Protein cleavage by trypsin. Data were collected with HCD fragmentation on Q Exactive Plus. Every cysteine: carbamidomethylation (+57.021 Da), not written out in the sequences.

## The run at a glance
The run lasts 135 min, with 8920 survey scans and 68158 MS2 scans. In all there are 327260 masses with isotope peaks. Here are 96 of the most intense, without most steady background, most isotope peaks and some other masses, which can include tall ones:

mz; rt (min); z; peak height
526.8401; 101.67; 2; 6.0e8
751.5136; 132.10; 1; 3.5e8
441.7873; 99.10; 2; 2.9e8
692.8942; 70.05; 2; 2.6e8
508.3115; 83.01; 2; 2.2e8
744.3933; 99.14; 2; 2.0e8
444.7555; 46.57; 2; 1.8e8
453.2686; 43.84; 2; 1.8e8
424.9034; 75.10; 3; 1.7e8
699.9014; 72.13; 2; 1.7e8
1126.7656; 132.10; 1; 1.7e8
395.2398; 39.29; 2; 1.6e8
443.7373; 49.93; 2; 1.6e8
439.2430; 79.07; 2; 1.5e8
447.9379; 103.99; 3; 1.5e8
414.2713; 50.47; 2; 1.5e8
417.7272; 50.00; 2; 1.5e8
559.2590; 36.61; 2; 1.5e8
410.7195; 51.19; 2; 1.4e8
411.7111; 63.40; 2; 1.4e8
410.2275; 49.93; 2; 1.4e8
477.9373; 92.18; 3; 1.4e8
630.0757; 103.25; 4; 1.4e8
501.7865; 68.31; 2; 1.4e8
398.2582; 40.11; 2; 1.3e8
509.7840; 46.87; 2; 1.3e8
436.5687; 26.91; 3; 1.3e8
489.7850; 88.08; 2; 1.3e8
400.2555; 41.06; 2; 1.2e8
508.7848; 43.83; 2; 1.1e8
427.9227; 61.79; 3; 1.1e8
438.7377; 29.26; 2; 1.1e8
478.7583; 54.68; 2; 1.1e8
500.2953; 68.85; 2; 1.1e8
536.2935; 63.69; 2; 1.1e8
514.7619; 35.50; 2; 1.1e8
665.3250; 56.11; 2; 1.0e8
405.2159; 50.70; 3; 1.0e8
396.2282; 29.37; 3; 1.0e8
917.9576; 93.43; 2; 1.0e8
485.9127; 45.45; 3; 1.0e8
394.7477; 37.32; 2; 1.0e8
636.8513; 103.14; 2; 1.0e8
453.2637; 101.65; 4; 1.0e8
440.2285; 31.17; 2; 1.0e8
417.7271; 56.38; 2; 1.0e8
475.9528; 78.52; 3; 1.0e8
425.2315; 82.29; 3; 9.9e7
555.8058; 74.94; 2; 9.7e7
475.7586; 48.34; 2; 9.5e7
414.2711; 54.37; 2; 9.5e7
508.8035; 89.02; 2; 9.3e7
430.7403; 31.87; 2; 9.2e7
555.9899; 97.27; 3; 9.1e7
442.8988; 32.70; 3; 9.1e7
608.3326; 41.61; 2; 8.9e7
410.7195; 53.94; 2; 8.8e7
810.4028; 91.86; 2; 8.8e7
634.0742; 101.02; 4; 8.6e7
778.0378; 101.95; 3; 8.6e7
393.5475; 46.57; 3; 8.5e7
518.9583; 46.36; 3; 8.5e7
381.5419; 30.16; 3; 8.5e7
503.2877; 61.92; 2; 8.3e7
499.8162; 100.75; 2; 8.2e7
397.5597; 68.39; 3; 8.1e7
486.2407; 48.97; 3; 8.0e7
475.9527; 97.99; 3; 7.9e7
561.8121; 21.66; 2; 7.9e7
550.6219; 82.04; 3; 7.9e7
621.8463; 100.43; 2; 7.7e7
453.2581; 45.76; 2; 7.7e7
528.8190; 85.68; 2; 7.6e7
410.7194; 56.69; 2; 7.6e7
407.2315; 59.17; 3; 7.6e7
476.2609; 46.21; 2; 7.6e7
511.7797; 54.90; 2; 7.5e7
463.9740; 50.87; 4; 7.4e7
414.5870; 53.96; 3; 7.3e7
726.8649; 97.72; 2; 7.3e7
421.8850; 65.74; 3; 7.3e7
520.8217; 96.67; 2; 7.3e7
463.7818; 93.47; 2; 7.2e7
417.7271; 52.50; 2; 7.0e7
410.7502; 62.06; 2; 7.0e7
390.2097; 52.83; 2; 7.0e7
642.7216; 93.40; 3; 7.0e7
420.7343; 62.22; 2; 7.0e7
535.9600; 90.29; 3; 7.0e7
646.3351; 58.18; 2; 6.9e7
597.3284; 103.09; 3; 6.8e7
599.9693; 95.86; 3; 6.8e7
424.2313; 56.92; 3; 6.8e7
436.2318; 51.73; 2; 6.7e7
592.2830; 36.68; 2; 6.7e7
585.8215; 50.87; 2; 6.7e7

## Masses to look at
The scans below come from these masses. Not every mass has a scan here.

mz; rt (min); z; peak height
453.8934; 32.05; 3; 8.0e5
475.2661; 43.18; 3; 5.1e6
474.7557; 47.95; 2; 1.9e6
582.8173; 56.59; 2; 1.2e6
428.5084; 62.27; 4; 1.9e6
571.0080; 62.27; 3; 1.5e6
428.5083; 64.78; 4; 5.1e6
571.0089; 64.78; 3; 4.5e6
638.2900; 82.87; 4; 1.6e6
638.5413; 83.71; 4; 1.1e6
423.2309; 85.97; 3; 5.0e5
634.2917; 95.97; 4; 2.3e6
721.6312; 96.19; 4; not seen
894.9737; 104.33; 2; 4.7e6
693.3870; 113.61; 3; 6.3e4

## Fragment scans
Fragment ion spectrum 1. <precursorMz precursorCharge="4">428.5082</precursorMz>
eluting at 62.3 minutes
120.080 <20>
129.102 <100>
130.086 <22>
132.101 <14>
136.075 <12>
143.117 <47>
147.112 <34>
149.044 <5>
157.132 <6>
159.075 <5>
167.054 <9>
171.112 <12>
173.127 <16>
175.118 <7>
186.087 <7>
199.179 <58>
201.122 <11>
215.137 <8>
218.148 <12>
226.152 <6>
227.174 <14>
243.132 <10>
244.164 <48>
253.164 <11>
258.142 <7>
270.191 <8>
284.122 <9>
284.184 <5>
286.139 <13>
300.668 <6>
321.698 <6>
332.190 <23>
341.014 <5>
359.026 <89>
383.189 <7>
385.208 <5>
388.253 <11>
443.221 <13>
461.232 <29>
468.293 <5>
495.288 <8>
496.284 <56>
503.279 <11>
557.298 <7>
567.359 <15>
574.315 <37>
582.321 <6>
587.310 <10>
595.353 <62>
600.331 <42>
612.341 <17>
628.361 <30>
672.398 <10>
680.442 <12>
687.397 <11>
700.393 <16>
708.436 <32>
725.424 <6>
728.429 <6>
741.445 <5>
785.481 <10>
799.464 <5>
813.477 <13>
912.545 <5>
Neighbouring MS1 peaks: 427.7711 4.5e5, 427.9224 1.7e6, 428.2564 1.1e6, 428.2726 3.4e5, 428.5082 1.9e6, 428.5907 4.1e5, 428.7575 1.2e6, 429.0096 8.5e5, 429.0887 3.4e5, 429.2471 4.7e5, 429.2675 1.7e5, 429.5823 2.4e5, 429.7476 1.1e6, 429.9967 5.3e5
Matched peaks:
147.112 y1 +K
218.148 y2 +A
388.253 y4 +AV
503.279 y5 +D
600.331 y6 +P
300.668 y6 2+
728.429 y7 +K
171.112 b2 +AV
557.298 b5 +ERT
129.102 y1-H2O
130.086 y1-NH3
201.122 y2-NH3
582.321 y6-H2O
143.117 a2
Proposed peptide: AVERTLSIIKPDAVAK
Confidence: confident

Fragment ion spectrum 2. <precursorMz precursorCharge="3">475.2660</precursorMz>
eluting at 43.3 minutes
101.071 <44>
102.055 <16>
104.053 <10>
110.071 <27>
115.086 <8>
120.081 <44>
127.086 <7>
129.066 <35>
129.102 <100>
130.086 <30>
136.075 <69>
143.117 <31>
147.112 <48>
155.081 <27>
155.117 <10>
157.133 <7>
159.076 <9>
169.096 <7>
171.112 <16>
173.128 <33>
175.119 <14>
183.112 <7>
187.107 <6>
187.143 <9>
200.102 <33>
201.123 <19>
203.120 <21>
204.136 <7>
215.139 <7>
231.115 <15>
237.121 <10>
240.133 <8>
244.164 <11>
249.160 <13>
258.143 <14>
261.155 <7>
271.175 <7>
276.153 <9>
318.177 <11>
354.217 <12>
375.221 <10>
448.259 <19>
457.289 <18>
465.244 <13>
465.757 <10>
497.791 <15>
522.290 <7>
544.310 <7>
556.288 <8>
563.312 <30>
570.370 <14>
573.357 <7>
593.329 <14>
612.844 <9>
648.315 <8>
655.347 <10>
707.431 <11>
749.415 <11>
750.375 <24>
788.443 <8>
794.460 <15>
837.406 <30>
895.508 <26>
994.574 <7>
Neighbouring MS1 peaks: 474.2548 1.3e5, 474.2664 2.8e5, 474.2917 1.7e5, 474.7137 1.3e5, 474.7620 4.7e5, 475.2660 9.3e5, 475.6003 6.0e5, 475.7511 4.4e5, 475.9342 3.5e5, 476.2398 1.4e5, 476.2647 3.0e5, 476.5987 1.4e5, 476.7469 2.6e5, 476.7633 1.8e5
Matched peaks:
147.112 y1 +K
244.164 y2 +P
457.289 y4 +GR
570.370 y5 +L
707.431 y6 +H
354.217 y6 2+
794.460 y7 +S
895.508 y8 +T
448.259 y8 2+
994.574 y9 +V
497.791 y9 2+
563.312 y10 2+ +M
612.844 y11 2+ +V
129.066 b2 +GA
200.102 b3 +A
129.102 y1-H2O
130.086 y1-NH3
101.071 a2
104.053 Imm-M
110.071 Imm-H
Proposed peptide: GAAVMVTSHLGRPK
Confidence: confident

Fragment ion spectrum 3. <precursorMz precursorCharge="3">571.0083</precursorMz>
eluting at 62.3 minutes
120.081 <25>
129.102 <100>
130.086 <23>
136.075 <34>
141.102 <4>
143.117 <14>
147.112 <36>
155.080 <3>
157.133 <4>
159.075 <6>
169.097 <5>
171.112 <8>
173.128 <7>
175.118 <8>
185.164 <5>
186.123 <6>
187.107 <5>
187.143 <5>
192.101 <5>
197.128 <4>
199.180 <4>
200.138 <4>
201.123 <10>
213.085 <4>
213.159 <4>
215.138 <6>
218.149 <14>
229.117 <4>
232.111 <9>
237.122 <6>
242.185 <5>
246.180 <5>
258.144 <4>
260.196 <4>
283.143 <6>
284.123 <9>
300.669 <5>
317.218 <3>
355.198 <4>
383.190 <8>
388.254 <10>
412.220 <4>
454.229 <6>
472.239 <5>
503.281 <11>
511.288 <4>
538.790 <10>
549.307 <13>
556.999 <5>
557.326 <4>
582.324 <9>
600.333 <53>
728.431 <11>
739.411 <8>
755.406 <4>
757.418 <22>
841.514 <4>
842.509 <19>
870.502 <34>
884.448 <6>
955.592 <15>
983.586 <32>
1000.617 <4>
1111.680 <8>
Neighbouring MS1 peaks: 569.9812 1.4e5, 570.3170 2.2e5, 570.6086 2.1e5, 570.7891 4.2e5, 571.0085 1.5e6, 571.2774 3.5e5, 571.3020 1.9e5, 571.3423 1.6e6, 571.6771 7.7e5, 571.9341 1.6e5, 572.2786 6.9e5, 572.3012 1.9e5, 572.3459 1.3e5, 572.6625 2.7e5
Same neutral mass as scan 1, in a different charge state and at about the same time. Shared peaks include scan 1's b2, y1, y2, y4, y5, y6, y6 2+ and y7.
Matched peaks:
147.112 y1 +K
218.149 y2 +A
317.218 y3 +V
388.254 y4 +A
503.281 y5 +D
600.333 y6 +P
300.669 y6 2+
728.431 y7 +K
841.514 y8 +I
171.112 b2 +AV
757.418 b7
870.502 b8 +I
983.586 b9 +I
1111.680 b10 +K
129.102 y1-H2O
130.086 y1-NH3
200.138 y2-H2O
201.123 y2-NH3
582.324 y6-H2O
739.411 b7-H2O
143.117 a2
842.509 a8
955.592 a9
187.143 internal-TL-CO
197.128 internal-TL-H2O
213.085 internal-PD
215.138 internal-TL
229.117 internal-VE
242.185 internal-IK
284.123 internal-PDA
383.190 internal-PDAV
412.220 internal-KPDA
454.229 internal-PDAVA
Proposed peptide: AVERTLSIIKPDAVAK
Confidence: confident

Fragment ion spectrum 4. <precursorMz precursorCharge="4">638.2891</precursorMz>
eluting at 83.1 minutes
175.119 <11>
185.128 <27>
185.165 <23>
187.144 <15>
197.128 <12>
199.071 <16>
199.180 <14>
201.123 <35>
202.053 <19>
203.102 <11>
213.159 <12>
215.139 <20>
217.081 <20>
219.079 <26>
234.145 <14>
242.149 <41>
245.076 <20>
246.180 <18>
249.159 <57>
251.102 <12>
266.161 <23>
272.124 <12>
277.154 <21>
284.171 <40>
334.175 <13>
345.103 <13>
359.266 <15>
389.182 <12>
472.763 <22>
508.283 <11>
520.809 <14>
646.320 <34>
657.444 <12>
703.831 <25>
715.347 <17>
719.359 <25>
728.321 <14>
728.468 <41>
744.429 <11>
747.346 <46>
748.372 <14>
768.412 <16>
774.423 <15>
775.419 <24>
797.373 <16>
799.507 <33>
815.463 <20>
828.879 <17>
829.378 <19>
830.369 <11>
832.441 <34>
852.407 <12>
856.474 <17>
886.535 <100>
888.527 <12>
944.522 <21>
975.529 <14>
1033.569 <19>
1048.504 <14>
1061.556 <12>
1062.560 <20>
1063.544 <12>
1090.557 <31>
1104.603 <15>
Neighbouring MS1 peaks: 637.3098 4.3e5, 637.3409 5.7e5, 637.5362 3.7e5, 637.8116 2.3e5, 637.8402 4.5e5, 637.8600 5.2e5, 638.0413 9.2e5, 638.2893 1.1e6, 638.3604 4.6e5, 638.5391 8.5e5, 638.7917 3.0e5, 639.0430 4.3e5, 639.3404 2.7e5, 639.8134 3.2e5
Matched peaks:
284.171 y2 +HK
1048.504 y8
646.320 y10 2+ +DK
703.831 y11 2+ +N(+0.98)
747.346 y12 2+ +S
828.879 y13 2+ +Y
277.154 b2 +LY
334.175 b3 +G
266.161 y2-H2O
715.347 y12-CH4SO 2+
249.159 a2
829.378 y13 2+ isotope
Proposed peptide: LYGVDESEYSN(+0.98)DKEM(+15.99)FELVHK isolated at M+1
Confidence: possible

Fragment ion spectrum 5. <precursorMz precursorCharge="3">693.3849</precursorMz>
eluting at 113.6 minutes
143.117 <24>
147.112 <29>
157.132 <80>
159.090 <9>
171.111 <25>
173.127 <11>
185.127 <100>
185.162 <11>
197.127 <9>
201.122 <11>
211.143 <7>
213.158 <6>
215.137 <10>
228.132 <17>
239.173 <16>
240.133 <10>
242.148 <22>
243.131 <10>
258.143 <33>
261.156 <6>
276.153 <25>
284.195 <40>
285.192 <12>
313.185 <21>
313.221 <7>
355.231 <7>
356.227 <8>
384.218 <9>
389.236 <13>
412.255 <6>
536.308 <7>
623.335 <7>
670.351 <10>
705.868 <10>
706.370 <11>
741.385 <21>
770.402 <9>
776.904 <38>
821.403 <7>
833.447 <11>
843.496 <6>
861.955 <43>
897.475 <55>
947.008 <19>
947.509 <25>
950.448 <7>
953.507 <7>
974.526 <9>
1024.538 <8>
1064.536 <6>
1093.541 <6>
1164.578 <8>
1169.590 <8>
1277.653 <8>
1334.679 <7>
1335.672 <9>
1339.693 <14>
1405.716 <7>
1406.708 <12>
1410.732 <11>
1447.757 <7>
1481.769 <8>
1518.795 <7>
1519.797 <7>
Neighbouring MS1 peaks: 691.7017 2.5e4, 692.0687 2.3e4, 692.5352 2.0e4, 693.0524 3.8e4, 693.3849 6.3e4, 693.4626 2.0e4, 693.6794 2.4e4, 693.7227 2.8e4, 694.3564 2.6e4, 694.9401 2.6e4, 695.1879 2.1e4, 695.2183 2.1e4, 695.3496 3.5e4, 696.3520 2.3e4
Matched peaks:
147.112 y1 +K
276.153 y2 +E
389.236 y3 +I
536.308 y4 +F
623.335 y5 +S
770.402 y6 +F
1169.590 y9 +QRD
1339.693 y11 +GI
670.351 y11 2+
1410.732 y12 +A
705.868 y12 2+
1481.769 y13 +A
741.385 y13 2+
776.904 y14 2+ +A
833.447 y15 2+ +L
861.955 y16 2+ +G
897.475 y17 2+ +A
947.008 y18 2+ +V
185.127 b2 +AL
284.195 b3 +V
355.231 b4 +A
412.255 b5 +G
258.143 y2-H2O
157.132 a2
143.117 internal-VA-CO
171.111 internal-VA
185.162 internal-LV-CO
213.158 internal-LV
215.137 internal-IE-CO
228.132 internal-VAG
242.148 internal-IQ
243.131 internal-IE
261.156 internal-FI
313.185 internal-AGLA
706.370 y12 2+ isotope
947.509 y18 2+ isotope
Proposed peptide: ALVAGLAAAGIQRDFSFIEK isolated at M+1
Confidence: confident

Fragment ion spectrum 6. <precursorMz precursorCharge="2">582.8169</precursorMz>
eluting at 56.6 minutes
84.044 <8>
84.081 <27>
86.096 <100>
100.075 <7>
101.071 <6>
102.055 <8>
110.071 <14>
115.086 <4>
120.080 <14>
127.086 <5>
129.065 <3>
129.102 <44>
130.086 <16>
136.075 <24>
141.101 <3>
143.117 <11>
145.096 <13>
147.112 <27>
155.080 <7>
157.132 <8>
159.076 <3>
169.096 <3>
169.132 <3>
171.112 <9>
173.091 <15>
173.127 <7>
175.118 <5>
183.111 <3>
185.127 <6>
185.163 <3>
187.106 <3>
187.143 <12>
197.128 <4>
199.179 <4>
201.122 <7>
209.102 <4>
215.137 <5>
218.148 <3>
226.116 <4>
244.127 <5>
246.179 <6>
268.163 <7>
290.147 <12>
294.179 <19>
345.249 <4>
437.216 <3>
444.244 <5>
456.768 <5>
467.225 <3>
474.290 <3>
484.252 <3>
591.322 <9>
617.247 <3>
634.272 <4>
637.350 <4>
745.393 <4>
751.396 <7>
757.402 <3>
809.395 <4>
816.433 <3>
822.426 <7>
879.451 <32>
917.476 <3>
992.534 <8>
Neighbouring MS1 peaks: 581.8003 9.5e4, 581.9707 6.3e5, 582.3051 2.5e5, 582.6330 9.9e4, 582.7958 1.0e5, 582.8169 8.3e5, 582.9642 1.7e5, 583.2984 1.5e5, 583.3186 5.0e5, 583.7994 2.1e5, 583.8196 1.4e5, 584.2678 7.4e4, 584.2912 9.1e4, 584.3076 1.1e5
Matched peaks:
147.112 y1 +K
246.179 y2 +V
345.249 y3 +V
474.290 y4 +E
637.350 y5 +Y
751.396 y6 +N
822.426 y7 +A
879.451 y8 +G
992.534 y9 +L
173.091 b2 +AT
129.102 y1-H2O
130.086 y1-NH3
155.080 b2-H2O
268.163 b3-H2O
145.096 a2
101.071 internal-GA-CO
129.065 internal-GA
143.117 internal-LG-CO
171.112 internal-LG
187.143 internal-TL-CO
197.128 internal-TL-H2O
215.137 internal-TL
84.044 Imm-E-H2O
84.081 Imm-K-NH3
86.096 Imm-L/I
102.055 Imm-E
136.075 Imm-Y
Proposed peptide: ATLGANYEVVK
Confidence: confident

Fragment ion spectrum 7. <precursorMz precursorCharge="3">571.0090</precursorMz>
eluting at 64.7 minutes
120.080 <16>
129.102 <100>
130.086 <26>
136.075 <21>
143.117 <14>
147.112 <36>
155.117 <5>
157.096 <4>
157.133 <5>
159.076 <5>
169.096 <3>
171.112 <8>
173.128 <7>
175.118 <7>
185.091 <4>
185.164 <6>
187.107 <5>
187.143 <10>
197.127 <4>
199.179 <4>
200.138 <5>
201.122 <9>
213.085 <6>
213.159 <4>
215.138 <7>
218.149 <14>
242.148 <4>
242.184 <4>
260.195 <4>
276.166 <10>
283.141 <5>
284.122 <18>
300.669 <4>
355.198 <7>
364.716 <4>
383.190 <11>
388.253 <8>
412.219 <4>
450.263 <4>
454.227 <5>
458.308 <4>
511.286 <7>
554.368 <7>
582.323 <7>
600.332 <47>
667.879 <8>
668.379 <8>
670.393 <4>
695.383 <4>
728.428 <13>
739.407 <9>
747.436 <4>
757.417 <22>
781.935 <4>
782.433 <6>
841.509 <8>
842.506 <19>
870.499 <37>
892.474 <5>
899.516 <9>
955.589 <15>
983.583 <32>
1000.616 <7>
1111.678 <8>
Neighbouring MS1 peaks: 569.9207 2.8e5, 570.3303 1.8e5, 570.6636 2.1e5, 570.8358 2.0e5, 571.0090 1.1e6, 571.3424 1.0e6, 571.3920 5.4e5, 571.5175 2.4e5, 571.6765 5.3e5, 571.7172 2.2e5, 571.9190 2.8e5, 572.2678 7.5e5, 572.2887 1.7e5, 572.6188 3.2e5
Same neutral mass as scan 1, at another charge, but 2 min later. The peaks in common include scan 1's b2, y1, y2, y4, y6, y6 2+ and y7.
Matched peaks:
147.112 y1 +K
218.149 y2 +A
388.253 y4 +AV
600.332 y6 +PD
300.669 y6 2+
728.428 y7 +K
364.716 y7 2+
841.509 y8 +I
171.112 b2 +AV
757.417 b7
870.499 b8 +I
983.583 b9 +I
1111.678 b10 +K
747.436 b14 2+
129.102 y1-H2O
130.086 y1-NH3
200.138 y2-H2O
201.122 y2-NH3
582.323 y6-H2O
739.407 b7-H2O
143.117 a2
842.506 a8
955.589 a9
185.091 internal-PD-CO
187.143 internal-TL-CO
197.127 internal-TL-H2O
213.085 internal-PD
215.138 internal-TL
242.148 internal-AVA
242.184 internal-IK
284.122 internal-PDA
383.190 internal-PDAV
412.219 internal-KPDA
454.227 internal-PDAVA
Proposed peptide: AVERTLSIIKPDAVAK
Confidence: confident

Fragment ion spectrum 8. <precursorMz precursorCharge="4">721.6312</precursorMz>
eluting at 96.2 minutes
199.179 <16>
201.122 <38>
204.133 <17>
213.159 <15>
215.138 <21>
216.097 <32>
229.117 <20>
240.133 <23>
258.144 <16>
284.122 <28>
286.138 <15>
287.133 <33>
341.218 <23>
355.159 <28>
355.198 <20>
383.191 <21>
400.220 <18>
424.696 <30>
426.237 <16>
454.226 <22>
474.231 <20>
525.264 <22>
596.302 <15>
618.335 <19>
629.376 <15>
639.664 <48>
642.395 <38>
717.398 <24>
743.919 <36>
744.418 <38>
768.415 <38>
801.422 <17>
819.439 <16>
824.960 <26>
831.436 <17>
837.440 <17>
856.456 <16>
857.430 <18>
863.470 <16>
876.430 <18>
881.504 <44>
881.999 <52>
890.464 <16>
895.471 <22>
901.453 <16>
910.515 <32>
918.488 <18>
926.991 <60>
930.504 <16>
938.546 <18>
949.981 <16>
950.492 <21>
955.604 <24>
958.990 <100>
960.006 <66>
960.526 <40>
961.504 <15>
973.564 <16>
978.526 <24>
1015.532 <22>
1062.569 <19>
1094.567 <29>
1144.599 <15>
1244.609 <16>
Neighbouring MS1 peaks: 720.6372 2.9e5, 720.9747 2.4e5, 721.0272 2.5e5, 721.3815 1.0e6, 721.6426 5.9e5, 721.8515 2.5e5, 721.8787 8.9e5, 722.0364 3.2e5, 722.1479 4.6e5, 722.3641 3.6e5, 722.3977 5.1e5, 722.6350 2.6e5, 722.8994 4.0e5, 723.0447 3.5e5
Matched peaks:
204.133 y2 +GK
743.919 y14 2+
801.422 y15 2+ +D
958.990 y18 2+ +PM(+15.99)A
639.664 y18 3+
1015.532 y19 2+ +L
1094.567 y21 2+ +SA
240.133 b3 +APA
355.159 b4 +D
454.226 b5 +V
525.264 b6 +A
596.302 b7 +A
901.453 y17-H2O 2+
926.991 y18-CH4SO 2+
949.981 y18-H2O 2+
1062.569 y21-CH4SO 2+
961.504 parent 3+
258.144 internal-AVS
284.122 internal-PAD
286.138 internal-ADV
341.218 internal-VAAV
383.191 internal-PADV
744.418 y14 2+ isotope
Proposed peptide: APADVAAVSALPM(+15.99)ADGRTVEETRAALVGK isolated at M+1
Confidence: likely
Alternative assignments: APADVAAVSALP(+15.99)MADGRTVEETRAALVGK isolated at M+1 - unlikely

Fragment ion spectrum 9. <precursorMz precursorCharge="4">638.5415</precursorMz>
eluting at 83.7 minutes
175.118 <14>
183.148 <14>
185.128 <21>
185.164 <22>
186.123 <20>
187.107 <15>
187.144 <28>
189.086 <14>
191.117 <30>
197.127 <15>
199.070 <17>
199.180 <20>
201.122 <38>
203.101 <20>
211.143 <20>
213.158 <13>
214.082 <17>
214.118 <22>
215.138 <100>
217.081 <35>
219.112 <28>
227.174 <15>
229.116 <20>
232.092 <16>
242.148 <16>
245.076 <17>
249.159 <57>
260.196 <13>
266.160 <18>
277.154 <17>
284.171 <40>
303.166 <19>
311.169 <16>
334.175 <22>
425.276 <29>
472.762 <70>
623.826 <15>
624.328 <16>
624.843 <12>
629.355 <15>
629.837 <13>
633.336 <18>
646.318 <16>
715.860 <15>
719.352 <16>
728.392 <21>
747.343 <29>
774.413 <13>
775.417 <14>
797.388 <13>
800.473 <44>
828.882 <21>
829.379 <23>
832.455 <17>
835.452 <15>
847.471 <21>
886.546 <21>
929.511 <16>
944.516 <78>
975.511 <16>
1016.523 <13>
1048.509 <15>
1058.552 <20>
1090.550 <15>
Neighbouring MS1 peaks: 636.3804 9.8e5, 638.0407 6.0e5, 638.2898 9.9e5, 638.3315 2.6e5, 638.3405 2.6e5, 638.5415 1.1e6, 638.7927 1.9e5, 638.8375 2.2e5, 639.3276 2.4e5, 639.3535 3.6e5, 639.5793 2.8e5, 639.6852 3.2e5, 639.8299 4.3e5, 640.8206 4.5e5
Matched peaks:
284.171 y2 +HK
1048.509 y8
646.318 y10 2+ +DK
747.343 y12 2+ +SN(+0.98)
828.882 y13 2+ +Y
277.154 b2 +LY
334.175 b3 +G
266.160 y2-H2O
249.159 a2
829.379 y13 2+ isotope
Proposed peptide: LYGVDESEYSN(+0.98)DKEM(+15.99)FELVHK isolated at M+2
Confidence: possible

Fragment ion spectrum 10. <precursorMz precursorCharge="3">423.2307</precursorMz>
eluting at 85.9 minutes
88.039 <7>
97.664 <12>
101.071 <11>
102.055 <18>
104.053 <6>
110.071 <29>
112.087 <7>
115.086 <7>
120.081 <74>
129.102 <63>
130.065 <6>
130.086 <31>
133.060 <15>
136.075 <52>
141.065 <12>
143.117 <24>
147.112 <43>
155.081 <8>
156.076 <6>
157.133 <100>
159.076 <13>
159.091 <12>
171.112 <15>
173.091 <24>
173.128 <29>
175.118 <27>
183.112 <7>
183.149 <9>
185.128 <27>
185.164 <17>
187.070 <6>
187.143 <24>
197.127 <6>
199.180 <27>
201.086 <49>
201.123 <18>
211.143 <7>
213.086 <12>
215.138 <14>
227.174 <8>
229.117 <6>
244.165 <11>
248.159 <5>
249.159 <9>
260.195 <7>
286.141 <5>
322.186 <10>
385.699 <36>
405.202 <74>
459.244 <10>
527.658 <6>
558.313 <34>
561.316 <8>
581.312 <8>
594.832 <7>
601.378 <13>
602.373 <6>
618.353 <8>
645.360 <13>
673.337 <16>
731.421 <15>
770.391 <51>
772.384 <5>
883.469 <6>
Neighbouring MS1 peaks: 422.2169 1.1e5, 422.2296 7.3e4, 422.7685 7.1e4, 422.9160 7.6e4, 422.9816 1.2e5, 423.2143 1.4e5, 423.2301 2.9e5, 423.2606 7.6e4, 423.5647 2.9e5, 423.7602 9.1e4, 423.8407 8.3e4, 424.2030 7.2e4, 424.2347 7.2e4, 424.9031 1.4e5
Matched peaks:
175.118 y1 +R
322.186 y2 +F
459.244 y3 +H
558.313 y4 +V
673.337 y5 +D
770.391 y6 +P
385.699 y6 2+
883.469 y7 +L
185.128 b2 +AI
157.133 a2
88.039 Imm-D
102.055 Imm-E
110.071 Imm-H
112.087 Imm-R-NH3
120.081 Imm-F
Proposed peptide: AIAELPDVHFR
Confidence: confident

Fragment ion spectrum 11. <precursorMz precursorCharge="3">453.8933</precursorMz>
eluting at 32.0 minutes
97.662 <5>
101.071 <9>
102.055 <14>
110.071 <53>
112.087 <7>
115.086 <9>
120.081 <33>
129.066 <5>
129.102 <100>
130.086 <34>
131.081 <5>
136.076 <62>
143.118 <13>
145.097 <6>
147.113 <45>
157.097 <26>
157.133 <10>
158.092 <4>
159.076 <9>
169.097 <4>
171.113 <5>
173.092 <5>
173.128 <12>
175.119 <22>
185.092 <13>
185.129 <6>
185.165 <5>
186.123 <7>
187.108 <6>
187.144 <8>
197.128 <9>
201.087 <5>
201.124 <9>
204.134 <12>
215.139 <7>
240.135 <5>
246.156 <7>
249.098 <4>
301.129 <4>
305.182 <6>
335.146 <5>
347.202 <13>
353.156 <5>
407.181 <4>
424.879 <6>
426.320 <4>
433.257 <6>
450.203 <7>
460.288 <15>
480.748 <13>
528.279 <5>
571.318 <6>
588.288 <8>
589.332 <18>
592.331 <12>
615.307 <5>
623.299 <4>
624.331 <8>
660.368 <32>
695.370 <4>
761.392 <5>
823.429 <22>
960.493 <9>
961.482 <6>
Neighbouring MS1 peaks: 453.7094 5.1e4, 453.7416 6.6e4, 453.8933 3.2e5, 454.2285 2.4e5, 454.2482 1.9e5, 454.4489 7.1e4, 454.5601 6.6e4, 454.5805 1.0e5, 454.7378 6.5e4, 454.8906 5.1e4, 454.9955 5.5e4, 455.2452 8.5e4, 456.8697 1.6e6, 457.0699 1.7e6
Matched peaks:
175.119 y1 +R
246.156 y2 +A
347.202 y3 +T
460.288 y4 +L
589.332 y5 +E
660.368 y6 +A
823.429 y7 +Y
960.493 y8 +H
480.748 y8 2+
588.288 y10 2+ +SQ
424.879 y11 3+ +P
185.092 b2 +SP
158.092 y1-NH3
571.318 y5-H2O
157.097 a2
335.146 internal-SQH-H2O
353.156 internal-SQH
101.071 Imm-Q
102.055 Imm-E
110.071 Imm-H
112.087 Imm-R-NH3
136.076 Imm-Y
Proposed peptide: SPSQHYAELTAR
Confidence: confident

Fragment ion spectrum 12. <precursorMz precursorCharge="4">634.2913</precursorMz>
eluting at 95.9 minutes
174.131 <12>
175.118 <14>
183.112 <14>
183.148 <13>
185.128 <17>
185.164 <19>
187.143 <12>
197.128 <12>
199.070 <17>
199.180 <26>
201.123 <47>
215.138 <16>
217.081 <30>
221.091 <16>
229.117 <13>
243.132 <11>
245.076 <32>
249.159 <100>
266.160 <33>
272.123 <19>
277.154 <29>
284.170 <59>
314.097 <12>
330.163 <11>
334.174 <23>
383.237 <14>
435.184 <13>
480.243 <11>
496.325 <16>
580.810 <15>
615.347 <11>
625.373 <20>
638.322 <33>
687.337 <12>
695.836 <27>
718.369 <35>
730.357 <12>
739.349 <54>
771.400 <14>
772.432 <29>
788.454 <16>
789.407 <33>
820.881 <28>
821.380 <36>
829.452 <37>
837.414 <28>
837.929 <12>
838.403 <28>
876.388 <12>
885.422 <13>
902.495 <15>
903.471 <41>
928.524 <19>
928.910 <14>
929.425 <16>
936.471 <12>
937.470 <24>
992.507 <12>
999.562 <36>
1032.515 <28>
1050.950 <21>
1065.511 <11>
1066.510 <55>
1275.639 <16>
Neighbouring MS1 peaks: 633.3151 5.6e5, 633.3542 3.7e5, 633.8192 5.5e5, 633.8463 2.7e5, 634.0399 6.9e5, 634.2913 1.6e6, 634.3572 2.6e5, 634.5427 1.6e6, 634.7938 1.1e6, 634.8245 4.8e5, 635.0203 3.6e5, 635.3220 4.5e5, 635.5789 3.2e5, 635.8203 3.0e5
Matched peaks:
284.170 y2 +HK
383.237 y3 +V
496.325 y4 +L
625.373 y5 +E
772.432 y6 +F
903.471 y7 +M
1032.515 y8 +E
580.810 y9 2+ +K
1275.639 y10 +D
638.322 y10 2+
695.836 y11 2+ +N(+0.98)
739.349 y12 2+ +S
820.881 y13 2+ +Y
928.910 y15 2+ +SE
1050.950 y17 2+ +DE
277.154 b2 +LY
334.174 b3 +G
266.160 y2-H2O
876.388 y14-H2O 2+
249.159 a2
199.070 internal-ES-H2O
215.138 internal-EL-CO
217.081 internal-ES
221.091 internal-YG
243.132 internal-EL
245.076 internal-DE
272.123 internal-GVD
435.184 internal-YGVD
821.380 y13 2+ isotope
Proposed peptide: LYGVDESEYSN(+0.98)DKEMFELVHK isolated at M+1
Confidence: probable

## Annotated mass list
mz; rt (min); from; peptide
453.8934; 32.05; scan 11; SPSQHYAELTAR
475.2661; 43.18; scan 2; GAAVMVTSHLGRPK
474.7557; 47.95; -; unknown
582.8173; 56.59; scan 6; ATLGANYEVVK
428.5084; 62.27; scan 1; AVERTLSIIKPDAVAK
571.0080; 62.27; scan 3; AVERTLSIIKPDAVAK
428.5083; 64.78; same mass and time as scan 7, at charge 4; AVERTLSIIKPDAVAK
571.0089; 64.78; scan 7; AVERTLSIIKPDAVAK
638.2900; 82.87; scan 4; LYGVDESEYSN(+0.98)DKEM(+15.99)FELVHK isolated at M+1 (only a guess)
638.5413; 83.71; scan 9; LYGVDESEYSN(+0.98)DKEM(+15.99)FELVHK isolated at M+2 (uncertain)
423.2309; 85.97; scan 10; AIAELPDVHFR
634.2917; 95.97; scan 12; LYGVDESEYSN(+0.98)DKEMFELVHK isolated at M+1
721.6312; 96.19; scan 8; APADVAAVSALPM(+15.99)ADGRTVEETRAALVGK isolated at M+1 (site uncertain)
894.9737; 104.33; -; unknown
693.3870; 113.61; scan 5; ALVAGLAAAGIQRDFSFIEK isolated at M+1